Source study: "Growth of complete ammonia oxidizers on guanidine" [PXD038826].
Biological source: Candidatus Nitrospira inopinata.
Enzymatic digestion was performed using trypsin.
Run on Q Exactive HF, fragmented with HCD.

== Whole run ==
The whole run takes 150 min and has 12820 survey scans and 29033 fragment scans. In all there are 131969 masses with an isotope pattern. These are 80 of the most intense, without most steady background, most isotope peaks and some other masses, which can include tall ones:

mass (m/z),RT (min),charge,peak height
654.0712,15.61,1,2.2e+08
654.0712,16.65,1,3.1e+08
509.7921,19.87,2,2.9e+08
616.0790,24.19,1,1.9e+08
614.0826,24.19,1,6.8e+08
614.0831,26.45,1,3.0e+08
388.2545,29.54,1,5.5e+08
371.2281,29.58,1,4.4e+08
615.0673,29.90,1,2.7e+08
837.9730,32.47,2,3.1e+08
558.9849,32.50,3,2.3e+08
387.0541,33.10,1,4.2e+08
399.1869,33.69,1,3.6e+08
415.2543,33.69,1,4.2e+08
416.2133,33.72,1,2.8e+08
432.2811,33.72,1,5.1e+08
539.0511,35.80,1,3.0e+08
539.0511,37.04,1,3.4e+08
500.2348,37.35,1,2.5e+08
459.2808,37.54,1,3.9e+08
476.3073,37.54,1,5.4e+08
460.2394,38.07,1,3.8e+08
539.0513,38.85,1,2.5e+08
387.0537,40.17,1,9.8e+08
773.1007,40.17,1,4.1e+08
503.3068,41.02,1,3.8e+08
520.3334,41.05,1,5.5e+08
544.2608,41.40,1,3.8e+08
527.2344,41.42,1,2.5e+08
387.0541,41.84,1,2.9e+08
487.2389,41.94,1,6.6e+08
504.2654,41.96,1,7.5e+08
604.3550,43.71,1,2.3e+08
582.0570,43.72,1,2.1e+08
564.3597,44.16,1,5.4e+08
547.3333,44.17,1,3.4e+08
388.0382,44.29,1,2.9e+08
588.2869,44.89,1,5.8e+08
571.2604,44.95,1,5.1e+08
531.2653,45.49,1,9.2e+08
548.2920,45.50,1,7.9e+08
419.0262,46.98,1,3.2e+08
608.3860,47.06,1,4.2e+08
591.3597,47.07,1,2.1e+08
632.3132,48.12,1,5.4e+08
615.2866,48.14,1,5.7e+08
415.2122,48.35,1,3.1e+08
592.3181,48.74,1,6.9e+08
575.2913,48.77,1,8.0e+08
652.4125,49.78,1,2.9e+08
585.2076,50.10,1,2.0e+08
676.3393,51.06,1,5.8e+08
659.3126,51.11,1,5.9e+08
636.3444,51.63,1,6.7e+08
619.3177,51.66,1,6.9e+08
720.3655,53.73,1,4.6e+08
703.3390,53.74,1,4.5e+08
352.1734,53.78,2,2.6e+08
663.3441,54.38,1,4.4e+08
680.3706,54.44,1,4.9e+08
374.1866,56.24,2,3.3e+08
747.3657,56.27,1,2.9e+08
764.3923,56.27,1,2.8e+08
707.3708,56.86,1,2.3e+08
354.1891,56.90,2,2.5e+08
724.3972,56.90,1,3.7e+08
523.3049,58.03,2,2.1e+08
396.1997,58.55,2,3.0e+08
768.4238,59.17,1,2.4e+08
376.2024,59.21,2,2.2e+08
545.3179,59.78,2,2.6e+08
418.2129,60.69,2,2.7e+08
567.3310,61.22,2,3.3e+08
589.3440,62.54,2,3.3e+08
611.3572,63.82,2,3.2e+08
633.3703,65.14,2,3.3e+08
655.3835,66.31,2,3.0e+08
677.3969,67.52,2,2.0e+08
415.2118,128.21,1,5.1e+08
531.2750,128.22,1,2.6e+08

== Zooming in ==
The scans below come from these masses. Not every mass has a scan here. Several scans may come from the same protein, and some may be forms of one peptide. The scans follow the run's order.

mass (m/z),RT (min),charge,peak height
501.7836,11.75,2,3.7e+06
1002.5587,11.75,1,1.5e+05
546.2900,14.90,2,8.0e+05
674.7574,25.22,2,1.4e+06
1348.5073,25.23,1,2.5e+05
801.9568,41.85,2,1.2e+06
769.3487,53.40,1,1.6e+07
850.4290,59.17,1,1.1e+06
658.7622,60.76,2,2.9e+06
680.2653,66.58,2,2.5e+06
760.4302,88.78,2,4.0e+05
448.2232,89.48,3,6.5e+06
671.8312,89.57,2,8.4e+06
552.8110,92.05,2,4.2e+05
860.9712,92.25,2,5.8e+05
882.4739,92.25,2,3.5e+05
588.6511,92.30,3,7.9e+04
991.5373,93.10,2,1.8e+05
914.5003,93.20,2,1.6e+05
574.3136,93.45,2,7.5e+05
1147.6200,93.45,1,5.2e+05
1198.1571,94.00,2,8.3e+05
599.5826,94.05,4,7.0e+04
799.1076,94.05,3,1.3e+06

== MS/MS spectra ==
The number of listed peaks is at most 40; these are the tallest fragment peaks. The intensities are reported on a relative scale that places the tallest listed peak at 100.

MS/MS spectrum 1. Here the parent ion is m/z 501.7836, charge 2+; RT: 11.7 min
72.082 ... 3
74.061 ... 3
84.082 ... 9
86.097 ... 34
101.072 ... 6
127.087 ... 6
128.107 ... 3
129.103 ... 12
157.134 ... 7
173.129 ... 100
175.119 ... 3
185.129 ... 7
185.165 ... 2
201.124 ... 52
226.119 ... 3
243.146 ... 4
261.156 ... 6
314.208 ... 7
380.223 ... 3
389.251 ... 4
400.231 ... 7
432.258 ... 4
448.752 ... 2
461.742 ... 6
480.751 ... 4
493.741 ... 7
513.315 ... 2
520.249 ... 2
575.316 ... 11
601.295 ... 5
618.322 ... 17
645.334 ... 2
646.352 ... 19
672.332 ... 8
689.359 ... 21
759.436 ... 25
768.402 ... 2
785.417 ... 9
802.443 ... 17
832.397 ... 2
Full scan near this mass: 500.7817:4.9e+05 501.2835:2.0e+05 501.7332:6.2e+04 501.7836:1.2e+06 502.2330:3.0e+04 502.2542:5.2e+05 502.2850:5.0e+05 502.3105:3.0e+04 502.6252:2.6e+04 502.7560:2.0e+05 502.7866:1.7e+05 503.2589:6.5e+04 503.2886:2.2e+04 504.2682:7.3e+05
Assignment: TVIAGEK(+43.01)GGK [0.90]
Matched peaks: [(72.082, "imm(V)"), (74.061, "a1"), (84.082, "imm(K-NH3)"), (86.097, "imm(L/I)"), (129.103, "y1-H2O"), (157.134, "internal IA-CO"), (173.129, "a2"), (185.129, "internal IA"), (201.124, "b2"), (243.146, "y3-H2O"), (261.156, "y3"), (314.208, "b3"), (432.258, "y4"), (601.295, "y6-NH3"), (618.322, "y6"), (672.332, "y7-NH3"), (689.359, "y7"), (785.417, "y8-NH3"), (802.443, "y8")]

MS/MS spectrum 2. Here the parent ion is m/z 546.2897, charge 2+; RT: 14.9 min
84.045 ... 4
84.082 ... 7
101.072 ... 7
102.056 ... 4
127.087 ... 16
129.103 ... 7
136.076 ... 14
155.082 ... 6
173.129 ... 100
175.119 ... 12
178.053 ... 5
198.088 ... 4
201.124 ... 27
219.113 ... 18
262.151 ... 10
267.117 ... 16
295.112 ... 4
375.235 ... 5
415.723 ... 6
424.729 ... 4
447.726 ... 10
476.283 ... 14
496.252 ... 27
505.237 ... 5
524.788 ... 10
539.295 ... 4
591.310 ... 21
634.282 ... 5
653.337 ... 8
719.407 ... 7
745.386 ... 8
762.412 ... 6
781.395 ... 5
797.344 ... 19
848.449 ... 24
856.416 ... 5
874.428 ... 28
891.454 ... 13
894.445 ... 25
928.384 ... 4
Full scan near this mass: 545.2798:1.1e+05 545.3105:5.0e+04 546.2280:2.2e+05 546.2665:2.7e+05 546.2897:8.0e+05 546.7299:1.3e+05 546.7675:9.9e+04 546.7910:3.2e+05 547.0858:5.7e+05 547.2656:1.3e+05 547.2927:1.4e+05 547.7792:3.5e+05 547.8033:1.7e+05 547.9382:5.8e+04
Assignment: TVEK(+43.01)DTLSR [0.90]
Matched peaks: [(84.045, "imm(E-H2O)"), (102.056, "imm(E)"), (173.129, "a2"), (175.119, "y1"), (201.124, "b2"), (262.151, "y2"), (375.235, "y3"), (476.283, "y4"), (591.310, "y5"), (745.386, "y6-NH3"), (762.412, "y6"), (874.428, "y7-NH3"), (891.454, "y7")]

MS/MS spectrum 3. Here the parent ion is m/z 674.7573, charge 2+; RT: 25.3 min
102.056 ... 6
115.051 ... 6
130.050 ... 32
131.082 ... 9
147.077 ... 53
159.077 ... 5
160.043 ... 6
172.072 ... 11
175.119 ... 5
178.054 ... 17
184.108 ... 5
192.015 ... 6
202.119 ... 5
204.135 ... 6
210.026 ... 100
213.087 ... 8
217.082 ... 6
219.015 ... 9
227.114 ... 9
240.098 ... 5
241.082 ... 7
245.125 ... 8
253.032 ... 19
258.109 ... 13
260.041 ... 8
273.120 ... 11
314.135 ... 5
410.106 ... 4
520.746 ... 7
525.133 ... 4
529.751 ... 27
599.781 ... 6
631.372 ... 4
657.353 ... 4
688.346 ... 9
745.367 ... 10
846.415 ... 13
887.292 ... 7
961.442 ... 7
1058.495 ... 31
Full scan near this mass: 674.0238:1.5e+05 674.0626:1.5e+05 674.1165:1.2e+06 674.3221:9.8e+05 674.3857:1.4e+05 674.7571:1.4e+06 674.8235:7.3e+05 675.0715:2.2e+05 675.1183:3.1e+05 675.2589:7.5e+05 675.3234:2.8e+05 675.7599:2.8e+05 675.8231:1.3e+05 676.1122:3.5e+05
Assignment: TGGFDM(+15.99)M(+15.99)DVSEQ [0.90]
Matched peaks: [(102.056, "imm(E)"), (130.050, "y1-NH3"), (131.082, "a2"), (147.077, "y1"), (159.077, "b2"), (258.109, "y2-H2O"), (410.106, "internal DM(+15.99)M(+15.99)"), (525.133, "internal DM(+15.99)M(+15.99)D"), (887.292, "b8")]

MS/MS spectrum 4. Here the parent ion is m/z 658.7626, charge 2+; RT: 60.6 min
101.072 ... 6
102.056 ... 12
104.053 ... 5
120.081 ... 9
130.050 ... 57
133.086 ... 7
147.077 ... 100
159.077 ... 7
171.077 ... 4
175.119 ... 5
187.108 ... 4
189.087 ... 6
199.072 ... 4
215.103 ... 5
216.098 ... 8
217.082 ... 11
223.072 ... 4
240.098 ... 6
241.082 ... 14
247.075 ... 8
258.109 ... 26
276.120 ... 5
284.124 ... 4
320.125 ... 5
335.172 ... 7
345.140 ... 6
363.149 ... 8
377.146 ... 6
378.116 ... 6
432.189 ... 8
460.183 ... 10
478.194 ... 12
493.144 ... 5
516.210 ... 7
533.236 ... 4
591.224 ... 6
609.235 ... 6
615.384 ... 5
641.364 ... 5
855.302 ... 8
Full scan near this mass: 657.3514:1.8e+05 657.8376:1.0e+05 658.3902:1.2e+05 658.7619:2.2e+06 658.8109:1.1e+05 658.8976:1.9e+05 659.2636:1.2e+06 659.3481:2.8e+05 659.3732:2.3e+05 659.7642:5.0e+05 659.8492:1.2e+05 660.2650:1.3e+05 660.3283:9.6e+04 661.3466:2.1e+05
Against scan 3, this peptide measures about 31.99 Da lighter. The peaks in common include that scan's b2 and y1. Shifted by that mass: that scan's b8 to 855.302.
Assignment: TGGFDMMDVSEQ [0.99]
Matched peaks: [(101.072, "imm(Q)"), (102.056, "imm(E)"), (104.053, "imm(M)"), (120.081, "imm(F)"), (130.050, "y1-NH3"), (147.077, "y1"), (159.077, "b2"), (187.108, "internal VS"), (189.087, "internal SE-CO"), (199.072, "internal SE-H2O"), (215.103, "internal DV"), (216.098, "b3"), (217.082, "internal SE"), (247.075, "internal DM"), (258.109, "y2-H2O"), (276.120, "y2"), (320.125, "internal GFD"), (345.140, "y3-H2O"), (363.149, "y3"), (377.146, "internal GGFD"), (378.116, "internal DMM"), (460.183, "b5-H2O"), (478.194, "b5"), (493.144, "internal DMMD"), (591.224, "b6-H2O"), (609.235, "b6"), (855.302, "b8")]

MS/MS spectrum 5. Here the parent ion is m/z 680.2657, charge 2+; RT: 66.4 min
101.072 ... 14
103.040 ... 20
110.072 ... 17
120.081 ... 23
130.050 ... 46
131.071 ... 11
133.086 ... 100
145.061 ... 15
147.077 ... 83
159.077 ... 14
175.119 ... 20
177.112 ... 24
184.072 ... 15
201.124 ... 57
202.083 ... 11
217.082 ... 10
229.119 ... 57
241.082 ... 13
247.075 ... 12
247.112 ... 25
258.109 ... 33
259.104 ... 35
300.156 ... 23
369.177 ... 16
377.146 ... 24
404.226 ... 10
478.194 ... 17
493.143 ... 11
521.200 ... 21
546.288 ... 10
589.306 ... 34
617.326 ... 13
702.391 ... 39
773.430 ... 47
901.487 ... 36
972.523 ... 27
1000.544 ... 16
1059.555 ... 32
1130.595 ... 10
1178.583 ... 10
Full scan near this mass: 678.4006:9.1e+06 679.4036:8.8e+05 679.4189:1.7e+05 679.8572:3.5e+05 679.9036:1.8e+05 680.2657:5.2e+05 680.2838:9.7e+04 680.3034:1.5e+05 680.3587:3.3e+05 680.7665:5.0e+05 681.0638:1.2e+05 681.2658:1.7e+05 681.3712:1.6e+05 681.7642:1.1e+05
Assignment: (+43.01)-TGGFDMMDVSEQ [0.40]
Matched peaks: [(101.072, "imm(Q)"), (120.081, "imm(F)"), (130.050, "y1-NH3"), (145.061, "b1"), (147.077, "y1"), (184.072, "b2-H2O"), (202.083, "b2"), (258.109, "y2-H2O"), (259.104, "b3"), (377.146, "internal GGFD"), (493.143, "internal DMMD"), (521.200, "b5")]

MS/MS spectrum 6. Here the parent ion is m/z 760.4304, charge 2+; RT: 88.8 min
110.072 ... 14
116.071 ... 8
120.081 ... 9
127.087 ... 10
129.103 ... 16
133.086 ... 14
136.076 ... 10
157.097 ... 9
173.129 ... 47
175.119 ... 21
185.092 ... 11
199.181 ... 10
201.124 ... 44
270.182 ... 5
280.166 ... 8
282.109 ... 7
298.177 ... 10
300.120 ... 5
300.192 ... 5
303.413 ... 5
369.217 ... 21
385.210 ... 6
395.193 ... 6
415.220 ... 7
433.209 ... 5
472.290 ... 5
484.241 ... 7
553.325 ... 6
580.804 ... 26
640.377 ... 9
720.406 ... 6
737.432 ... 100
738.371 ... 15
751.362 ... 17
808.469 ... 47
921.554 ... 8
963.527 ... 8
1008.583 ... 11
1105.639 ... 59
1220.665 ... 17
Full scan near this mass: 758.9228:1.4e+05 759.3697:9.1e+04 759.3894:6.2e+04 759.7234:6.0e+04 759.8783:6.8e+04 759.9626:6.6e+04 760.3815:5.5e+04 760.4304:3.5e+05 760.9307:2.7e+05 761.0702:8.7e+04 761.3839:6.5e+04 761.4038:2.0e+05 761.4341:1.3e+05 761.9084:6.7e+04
Assignment: SLVDPSIAPPGPTLR [0.99]
Matched peaks: [(157.097, "internal PS-CO"), (173.129, "a2"), (175.119, "y1"), (185.092, "internal PS"), (201.124, "b2"), (280.166, "internal PSI-H2O"), (282.109, "internal DPS-H2O"), (298.177, "internal PSI"), (300.120, "internal DPS"), (300.192, "b3"), (369.217, "y7++"), (415.220, "b4"), (553.325, "y11++"), (640.377, "y6"), (720.406, "y7-NH3"), (737.432, "y7"), (808.469, "y8"), (921.554, "y9"), (1008.583, "y10"), (1105.639, "y11"), (1220.665, "y12")]

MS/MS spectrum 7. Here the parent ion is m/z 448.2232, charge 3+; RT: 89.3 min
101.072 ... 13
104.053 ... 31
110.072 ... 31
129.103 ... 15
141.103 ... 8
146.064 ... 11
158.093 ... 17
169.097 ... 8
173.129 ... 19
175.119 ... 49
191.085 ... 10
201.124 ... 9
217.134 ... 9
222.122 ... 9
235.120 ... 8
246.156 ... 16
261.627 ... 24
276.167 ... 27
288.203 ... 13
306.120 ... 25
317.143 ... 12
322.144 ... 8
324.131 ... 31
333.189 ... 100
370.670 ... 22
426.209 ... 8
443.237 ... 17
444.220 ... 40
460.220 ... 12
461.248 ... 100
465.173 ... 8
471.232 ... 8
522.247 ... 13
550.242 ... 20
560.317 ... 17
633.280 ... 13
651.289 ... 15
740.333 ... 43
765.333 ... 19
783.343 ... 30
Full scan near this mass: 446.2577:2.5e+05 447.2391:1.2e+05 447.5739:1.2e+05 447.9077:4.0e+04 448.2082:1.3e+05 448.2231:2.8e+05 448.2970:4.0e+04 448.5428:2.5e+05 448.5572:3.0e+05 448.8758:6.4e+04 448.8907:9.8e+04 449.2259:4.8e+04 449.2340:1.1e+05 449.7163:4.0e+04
Assignment: EGHPFTNVQSAR [0.99]
Matched peaks: [(101.072, "imm(Q)"), (110.072, "imm(H)"), (158.093, "y1-NH3"), (175.119, "y1"), (222.122, "y4-H2O++"), (235.120, "internal HP"), (246.156, "y2"), (306.120, "b3-H2O"), (324.131, "b3"), (333.189, "y3"), (443.237, "y4-H2O"), (444.220, "y4-NH3"), (460.220, "internal PFTN"), (461.248, "y4"), (550.242, "b5-H2O"), (560.317, "y5"), (651.289, "b6-H2O"), (765.333, "b7-H2O"), (783.343, "b7")]

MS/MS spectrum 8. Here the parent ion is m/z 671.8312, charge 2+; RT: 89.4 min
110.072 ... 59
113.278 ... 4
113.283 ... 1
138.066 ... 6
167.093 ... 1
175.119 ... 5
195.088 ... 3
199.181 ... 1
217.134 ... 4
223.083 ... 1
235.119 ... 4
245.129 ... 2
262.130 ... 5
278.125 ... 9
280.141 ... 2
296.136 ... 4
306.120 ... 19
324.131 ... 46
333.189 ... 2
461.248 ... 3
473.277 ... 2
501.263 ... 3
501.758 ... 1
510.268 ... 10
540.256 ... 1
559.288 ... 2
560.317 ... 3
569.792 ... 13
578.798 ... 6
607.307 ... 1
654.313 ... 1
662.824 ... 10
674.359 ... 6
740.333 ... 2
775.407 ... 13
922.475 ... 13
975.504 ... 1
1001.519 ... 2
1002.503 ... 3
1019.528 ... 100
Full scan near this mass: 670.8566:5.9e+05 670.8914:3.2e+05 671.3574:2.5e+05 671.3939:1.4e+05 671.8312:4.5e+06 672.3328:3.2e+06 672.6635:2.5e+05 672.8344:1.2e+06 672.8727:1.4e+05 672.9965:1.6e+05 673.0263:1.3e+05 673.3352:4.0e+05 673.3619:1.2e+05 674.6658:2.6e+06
The same neutral mass as scan 7, at another charge and at about the same time. The peaks in common include that scan's b3, y1, y3, y4 and y5.
Assignment: EGHPFTNVQSAR [0.99]
Matched peaks: [(110.072, "imm(H)"), (167.093, "internal GH-CO"), (175.119, "y1"), (195.088, "internal GH"), (217.134, "internal PF-CO"), (235.119, "internal HP"), (245.129, "internal PF"), (296.136, "a3"), (306.120, "b3-H2O"), (324.131, "b3"), (333.189, "y3"), (461.248, "y4"), (501.263, "y9-H2O++"), (501.758, "y9-NH3++"), (510.268, "y9++"), (559.288, "internal PFTNV"), (560.317, "y5"), (569.792, "y10-H2O++"), (578.798, "y10++"), (607.307, "y11++"), (662.824, "prec-H2O++"), (674.359, "y6"), (775.407, "y7"), (922.475, "y8"), (1001.519, "y9-H2O"), (1002.503, "y9-NH3"), (1019.528, "y9")]

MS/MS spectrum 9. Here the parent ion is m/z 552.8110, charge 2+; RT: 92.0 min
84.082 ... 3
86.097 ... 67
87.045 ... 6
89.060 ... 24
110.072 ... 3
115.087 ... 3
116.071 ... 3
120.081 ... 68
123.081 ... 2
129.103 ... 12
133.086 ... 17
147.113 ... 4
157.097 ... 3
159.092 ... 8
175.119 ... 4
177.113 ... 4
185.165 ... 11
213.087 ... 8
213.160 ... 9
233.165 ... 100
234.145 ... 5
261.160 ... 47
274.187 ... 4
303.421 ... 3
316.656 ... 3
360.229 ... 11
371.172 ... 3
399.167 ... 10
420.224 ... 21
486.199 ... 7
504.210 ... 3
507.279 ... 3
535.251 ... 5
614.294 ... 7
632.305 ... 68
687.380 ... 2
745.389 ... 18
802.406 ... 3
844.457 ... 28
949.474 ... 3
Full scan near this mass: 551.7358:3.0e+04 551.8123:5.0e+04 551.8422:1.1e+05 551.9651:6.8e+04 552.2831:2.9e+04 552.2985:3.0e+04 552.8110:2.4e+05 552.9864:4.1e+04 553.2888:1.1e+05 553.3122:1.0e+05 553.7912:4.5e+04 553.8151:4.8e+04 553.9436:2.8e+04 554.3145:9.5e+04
Assignment: FIVLPDWSK [0.99]
Matched peaks: [(84.082, "imm(K-NH3)"), (86.097, "imm(L/I)"), (120.081, "imm(F)"), (129.103, "y1-H2O"), (147.113, "y1"), (159.092, "imm(W)"), (185.165, "internal IV-CO"), (213.087, "internal PD"), (213.160, "internal IV"), (233.165, "a2"), (234.145, "y2"), (261.160, "b2"), (316.656, "y5++"), (360.229, "b3"), (399.167, "internal PDW"), (420.224, "y3"), (486.199, "internal PDWS"), (535.251, "y4"), (614.294, "y5-H2O"), (632.305, "y5"), (745.389, "y6"), (844.457, "y7")]

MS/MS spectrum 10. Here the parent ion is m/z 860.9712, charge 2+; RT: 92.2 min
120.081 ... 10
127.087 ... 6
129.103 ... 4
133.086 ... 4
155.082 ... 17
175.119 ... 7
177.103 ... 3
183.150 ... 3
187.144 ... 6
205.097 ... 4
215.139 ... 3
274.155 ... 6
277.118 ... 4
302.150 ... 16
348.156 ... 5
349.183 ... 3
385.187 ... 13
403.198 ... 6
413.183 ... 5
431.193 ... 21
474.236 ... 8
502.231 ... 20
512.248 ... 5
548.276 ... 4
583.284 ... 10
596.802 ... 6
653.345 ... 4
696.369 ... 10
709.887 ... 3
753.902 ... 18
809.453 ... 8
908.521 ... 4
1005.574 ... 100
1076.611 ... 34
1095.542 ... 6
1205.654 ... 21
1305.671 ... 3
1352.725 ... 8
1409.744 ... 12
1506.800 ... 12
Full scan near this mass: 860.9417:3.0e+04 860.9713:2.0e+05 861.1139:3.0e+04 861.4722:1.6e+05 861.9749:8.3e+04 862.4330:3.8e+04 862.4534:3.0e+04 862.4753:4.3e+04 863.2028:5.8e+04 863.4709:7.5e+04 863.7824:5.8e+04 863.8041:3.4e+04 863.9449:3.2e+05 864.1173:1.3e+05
Assignment: ITPGFEAPVLLAYSSR [0.99]
Matched peaks: [(120.081, "imm(F)"), (127.087, "internal PG-CO"), (155.082, "internal PG"), (175.119, "y1"), (177.103, "internal GF-CO"), (187.144, "a2"), (205.097, "internal GF"), (215.139, "b2"), (277.118, "internal FE"), (302.150, "internal PGF"), (348.156, "internal FEA"), (349.183, "y3"), (403.198, "internal TPGF"), (431.193, "internal PGFE"), (502.231, "internal PGFEA"), (512.248, "y4"), (583.284, "y5"), (696.369, "y6"), (753.902, "y14++"), (809.453, "y7"), (908.521, "y8"), (1005.574, "y9"), (1076.611, "y10"), (1205.654, "y11"), (1352.725, "y12"), (1409.744, "y13"), (1506.800, "y14")]

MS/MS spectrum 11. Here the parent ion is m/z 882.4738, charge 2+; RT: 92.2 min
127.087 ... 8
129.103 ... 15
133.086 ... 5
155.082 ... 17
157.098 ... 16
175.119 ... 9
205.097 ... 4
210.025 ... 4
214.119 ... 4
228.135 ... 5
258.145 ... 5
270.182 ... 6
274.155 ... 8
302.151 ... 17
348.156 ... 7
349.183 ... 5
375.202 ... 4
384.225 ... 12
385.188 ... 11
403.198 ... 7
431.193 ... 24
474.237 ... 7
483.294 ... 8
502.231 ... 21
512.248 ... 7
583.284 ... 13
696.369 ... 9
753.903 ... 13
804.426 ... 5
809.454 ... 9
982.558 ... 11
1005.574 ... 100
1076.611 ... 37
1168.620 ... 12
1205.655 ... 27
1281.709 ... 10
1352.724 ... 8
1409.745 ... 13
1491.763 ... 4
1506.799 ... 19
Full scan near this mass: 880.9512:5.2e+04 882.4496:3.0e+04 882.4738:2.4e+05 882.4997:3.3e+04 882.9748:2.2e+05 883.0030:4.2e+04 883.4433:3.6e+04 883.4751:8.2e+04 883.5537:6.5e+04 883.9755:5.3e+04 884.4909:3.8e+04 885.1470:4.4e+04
Compared with scan 10, this peptide measures about 43.01 Da heavier. The peaks in common include scan 10's y7, y9, y10, y11, y12, y13, y14 and y14++. Shifted by that mass: scan 10's b2 to 258.145.
Assignment: (+43.01)-ITPGFEAPVLLAYSSR [0.85]
Matched peaks: [(127.087, "internal PG-CO"), (129.103, "a1"), (155.082, "internal PG"), (157.098, "b1"), (175.119, "y1"), (205.097, "internal GF"), (258.145, "b2"), (302.151, "internal PGF"), (348.156, "internal FEA"), (349.183, "y3"), (403.198, "internal TPGF"), (431.193, "internal PGFE"), (502.231, "internal PGFEA"), (512.248, "y4"), (583.284, "y5"), (696.369, "y6"), (753.903, "y14++"), (804.426, "y15++"), (809.454, "y7"), (1005.574, "y9"), (1076.611, "y10"), (1205.655, "y11"), (1352.724, "y12"), (1409.745, "y13"), (1506.799, "y14")]

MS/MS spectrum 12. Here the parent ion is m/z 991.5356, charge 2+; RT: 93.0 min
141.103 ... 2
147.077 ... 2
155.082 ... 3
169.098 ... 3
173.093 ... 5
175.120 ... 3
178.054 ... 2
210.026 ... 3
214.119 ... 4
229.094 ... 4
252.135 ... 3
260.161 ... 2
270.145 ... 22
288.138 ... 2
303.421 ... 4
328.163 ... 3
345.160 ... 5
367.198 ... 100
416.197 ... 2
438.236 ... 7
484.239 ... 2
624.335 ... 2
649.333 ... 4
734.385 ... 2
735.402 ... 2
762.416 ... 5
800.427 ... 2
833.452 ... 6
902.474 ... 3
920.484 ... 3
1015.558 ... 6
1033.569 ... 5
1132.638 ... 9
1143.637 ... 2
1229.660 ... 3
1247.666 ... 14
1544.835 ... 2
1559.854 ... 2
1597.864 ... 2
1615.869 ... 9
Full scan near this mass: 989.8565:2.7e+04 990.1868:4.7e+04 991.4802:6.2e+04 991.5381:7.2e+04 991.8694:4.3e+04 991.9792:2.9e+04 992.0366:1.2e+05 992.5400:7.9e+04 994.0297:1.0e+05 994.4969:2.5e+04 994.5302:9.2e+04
Assignment: VPSVHELASLVDPSIAPPGP [0.99]
Matched peaks: [(141.103, "internal AP-CO"), (155.082, "y2-H2O"), (169.098, "internal AP"), (173.093, "y2"), (252.135, "y3-H2O"), (270.145, "y3"), (367.198, "y4"), (438.236, "y5"), (624.335, "b12++"), (649.333, "b6"), (735.402, "y8"), (762.416, "b7"), (800.427, "y16++"), (833.452, "b8"), (902.474, "b9-H2O"), (920.484, "b9"), (1015.558, "b10-H2O"), (1033.569, "b10"), (1132.638, "b11"), (1229.660, "b12-H2O"), (1247.666, "b12"), (1544.835, "b15"), (1597.864, "b16-H2O"), (1615.869, "b16")]

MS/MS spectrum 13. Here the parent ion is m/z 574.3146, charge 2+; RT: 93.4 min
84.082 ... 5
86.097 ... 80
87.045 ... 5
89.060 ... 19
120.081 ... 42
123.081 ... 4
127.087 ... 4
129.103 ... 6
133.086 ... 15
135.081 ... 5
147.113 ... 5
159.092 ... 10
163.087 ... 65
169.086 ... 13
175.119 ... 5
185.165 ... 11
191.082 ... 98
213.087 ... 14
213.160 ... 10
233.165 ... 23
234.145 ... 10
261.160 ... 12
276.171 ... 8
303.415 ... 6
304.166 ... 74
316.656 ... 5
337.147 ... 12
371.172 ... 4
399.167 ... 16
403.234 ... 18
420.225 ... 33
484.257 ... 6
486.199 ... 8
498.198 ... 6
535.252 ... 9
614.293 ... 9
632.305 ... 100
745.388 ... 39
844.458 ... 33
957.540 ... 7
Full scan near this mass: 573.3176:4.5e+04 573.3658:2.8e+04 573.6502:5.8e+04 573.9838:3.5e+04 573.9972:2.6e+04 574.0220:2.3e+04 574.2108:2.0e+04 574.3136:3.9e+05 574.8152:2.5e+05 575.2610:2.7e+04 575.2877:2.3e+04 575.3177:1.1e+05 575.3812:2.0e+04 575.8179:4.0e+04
Compared with scan 9, the neutral mass is about 43.01 Da heavier. The peaks in common include scan 9's y1, y2, y3, y4, y5, y5++, y6 and y7. Moved by the same mass: scan 9's b2 to 304.166, b3 to 403.234.
Assignment: (+43.01)-FIVLPDWSK [0.90]
Matched peaks: [(84.082, "imm(K-NH3)"), (86.097, "imm(L/I)"), (120.081, "imm(F)"), (129.103, "y1-H2O"), (147.113, "y1"), (159.092, "imm(W)"), (163.087, "a1"), (185.165, "internal IV-CO"), (191.082, "b1"), (213.087, "internal PD"), (213.160, "internal IV"), (234.145, "y2"), (276.171, "a2"), (304.166, "b2"), (316.656, "y5++"), (399.167, "internal PDW"), (403.234, "b3"), (420.225, "y3"), (486.199, "internal PDWS"), (535.252, "y4"), (614.293, "y5-H2O"), (632.305, "y5"), (745.388, "y6"), (844.458, "y7"), (957.540, "y8")]

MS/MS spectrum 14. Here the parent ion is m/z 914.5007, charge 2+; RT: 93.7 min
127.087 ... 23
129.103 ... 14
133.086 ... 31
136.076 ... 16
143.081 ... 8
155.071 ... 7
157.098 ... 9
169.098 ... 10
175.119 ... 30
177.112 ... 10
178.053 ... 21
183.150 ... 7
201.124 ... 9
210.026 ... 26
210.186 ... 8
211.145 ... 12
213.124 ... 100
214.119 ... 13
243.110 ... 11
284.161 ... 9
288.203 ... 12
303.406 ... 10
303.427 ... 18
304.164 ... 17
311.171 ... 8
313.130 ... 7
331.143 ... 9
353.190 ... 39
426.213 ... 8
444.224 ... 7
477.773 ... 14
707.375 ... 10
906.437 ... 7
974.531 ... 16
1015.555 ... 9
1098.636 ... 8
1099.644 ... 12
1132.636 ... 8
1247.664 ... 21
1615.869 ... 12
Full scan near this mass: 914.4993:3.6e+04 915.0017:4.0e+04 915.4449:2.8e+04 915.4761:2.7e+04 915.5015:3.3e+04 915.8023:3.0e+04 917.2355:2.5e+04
Relative to scan 12, the neutral mass is about 154.07 Da lighter. The peaks in common include scan 12's b11, b12 and b16. Shifted by that mass: that scan's y4 to 213.124 (y2 here).
Assignment: VPSVHELASLVDPSIAPP [0.60]
Matched peaks: [(213.124, "y2"), (284.161, "b3"), (707.375, "b14-H2O++"), (1015.555, "b10-H2O"), (1132.636, "b11"), (1247.664, "b12"), (1615.869, "b16")]

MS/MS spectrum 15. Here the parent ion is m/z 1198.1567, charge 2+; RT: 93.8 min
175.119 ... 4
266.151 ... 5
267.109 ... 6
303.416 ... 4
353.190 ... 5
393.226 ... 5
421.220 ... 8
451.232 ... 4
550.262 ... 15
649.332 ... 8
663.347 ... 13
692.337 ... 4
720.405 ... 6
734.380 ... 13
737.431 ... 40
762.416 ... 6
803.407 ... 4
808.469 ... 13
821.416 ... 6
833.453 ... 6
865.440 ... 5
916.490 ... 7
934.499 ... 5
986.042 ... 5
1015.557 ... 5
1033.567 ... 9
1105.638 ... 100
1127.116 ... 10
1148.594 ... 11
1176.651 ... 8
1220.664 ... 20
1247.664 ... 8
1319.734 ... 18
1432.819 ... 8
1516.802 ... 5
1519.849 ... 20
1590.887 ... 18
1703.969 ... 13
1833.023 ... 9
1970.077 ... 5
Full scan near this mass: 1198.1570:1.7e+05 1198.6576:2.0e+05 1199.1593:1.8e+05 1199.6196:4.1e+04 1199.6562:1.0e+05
Against scan 6, the neutral mass is about 875.45 Da heavier. The peaks in common include scan 6's y1, y7, y8, y11 and y12.
Assignment: (+43.01)-VPSVHELASLVDPSIAPPGPTLR [0.85]
Matched peaks: [(175.119, "y1"), (266.151, "internal APP"), (267.109, "internal HE"), (421.220, "internal PSVH"), (451.232, "internal HELA"), (550.262, "internal PSVHE"), (663.347, "internal PSVHEL"), (692.337, "b6"), (720.405, "y7-NH3"), (737.431, "y7"), (808.469, "y8"), (1105.638, "y11"), (1127.116, "y22++"), (1220.664, "y12"), (1319.734, "y13"), (1432.819, "y14"), (1519.849, "y15"), (1590.887, "y16"), (1703.969, "y17"), (1833.023, "y18"), (1970.077, "y19")]

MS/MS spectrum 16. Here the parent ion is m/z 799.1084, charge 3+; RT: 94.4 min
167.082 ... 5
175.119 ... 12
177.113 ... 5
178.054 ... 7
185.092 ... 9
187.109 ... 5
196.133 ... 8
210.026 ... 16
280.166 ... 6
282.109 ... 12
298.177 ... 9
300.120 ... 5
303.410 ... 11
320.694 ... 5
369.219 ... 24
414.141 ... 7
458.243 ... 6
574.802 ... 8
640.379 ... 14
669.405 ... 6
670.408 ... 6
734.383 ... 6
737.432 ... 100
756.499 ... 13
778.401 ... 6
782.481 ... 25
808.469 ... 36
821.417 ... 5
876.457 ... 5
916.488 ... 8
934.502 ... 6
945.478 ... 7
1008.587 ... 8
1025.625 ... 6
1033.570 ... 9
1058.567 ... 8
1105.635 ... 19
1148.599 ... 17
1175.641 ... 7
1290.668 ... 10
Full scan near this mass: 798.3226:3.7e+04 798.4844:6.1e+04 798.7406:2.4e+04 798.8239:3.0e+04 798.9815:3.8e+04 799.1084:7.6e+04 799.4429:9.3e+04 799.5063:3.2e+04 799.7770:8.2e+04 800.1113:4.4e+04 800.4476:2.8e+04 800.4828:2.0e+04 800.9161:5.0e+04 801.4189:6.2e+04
Assignment: (+43.01)-VPSVHELASLVDPSIAPPGPTLR [0.30]
Matched peaks: [(167.082, "internal PS-H2O"), (175.119, "y1"), (185.092, "internal PS"), (187.109, "internal SV"), (280.166, "internal PSI-H2O"), (282.109, "internal DPS-H2O"), (298.177, "internal PSI"), (300.120, "internal DPS"), (320.694, "y6++"), (369.219, "y7++"), (640.379, "y6"), (737.432, "y7"), (808.469, "y8"), (876.457, "b8"), (945.478, "b9-H2O"), (1008.587, "y10"), (1058.567, "b10-H2O"), (1105.635, "y11"), (1175.641, "b11"), (1290.668, "b12")]

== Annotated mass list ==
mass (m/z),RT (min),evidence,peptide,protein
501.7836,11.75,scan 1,TVIAGEK(+43.01)GGK,Lcl C-terminal domain-containing protein (A0A0S4KRZ4)
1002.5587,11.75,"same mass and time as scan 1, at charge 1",TVIAGEK(+43.01)GGK,Lcl C-terminal domain-containing protein (A0A0S4KRZ4)
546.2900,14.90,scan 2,TVEK(+43.01)DTLSR,Patatin (A0A0S4KT79)
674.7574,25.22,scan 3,TGGFDM(+15.99)M(+15.99)DVSEQ,Lcl C-terminal domain-containing protein (A0A0S4KRZ4)
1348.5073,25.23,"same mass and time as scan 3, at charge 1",TGGFDM(+15.99)M(+15.99)DVSEQ,Lcl C-terminal domain-containing protein (A0A0S4KRZ4)
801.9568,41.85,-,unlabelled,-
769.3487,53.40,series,"likely a PEG-type polymer or detergent, in a series 44.026 Da apart in neutral mass",-
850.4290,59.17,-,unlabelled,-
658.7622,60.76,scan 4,TGGFDMMDVSEQ,Lcl C-terminal domain-containing protein (A0A0S4KRZ4)
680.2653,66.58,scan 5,(+43.01)-TGGFDMMDVSEQ (only a guess),"Lcl C-terminal domain-containing protein (A0A0S4KRZ4), if the peptide is right"
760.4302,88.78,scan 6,SLVDPSIAPPGPTLR,Lcl C-terminal domain-containing protein (A0A0S4KRZ4)
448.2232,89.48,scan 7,EGHPFTNVQSAR,Lcl C-terminal domain-containing protein (A0A0S4KRZ4)
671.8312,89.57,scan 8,EGHPFTNVQSAR,Lcl C-terminal domain-containing protein (A0A0S4KRZ4)
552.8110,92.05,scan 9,FIVLPDWSK,Lcl C-terminal domain-containing protein (A0A0S4KRZ4)
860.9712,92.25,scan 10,ITPGFEAPVLLAYSSR,glnA
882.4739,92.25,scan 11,(+43.01)-ITPGFEAPVLLAYSSR,glnA
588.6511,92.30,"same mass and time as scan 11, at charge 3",(+43.01)-ITPGFEAPVLLAYSSR,glnA
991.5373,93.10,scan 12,VPSVHELASLVDPSIAPPGP,Lcl C-terminal domain-containing protein (A0A0S4KRZ4)
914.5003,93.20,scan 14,VPSVHELASLVDPSIAPP (uncertain),"Lcl C-terminal domain-containing protein (A0A0S4KRZ4), if the peptide is right"
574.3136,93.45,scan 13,(+43.01)-FIVLPDWSK,Lcl C-terminal domain-containing protein (A0A0S4KRZ4)
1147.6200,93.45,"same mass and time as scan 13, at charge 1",(+43.01)-FIVLPDWSK,Lcl C-terminal domain-containing protein (A0A0S4KRZ4)
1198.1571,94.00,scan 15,(+43.01)-VPSVHELASLVDPSIAPPGPTLR,Lcl C-terminal domain-containing protein (A0A0S4KRZ4)
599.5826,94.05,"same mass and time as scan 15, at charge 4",(+43.01)-VPSVHELASLVDPSIAPPGPTLR,Lcl C-terminal domain-containing protein (A0A0S4KRZ4)
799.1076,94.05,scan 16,(+43.01)-VPSVHELASLVDPSIAPPGPTLR (only a guess),"Lcl C-terminal domain-containing protein (A0A0S4KRZ4), if the peptide is right"

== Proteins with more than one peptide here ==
- Scans 1, 3, 4, 6, 7, 8, 9, 12, 13 and 15: 7 peptides of Lcl C-terminal domain-containing protein (NITINOP_0132, A0A0S4KRZ4, Candidatus Nitrospira). These scans cover residues 52-60, 103-137, 161-170 and 178-189 of its 189 residues. Scans 5, 14 and 16 may belong here too.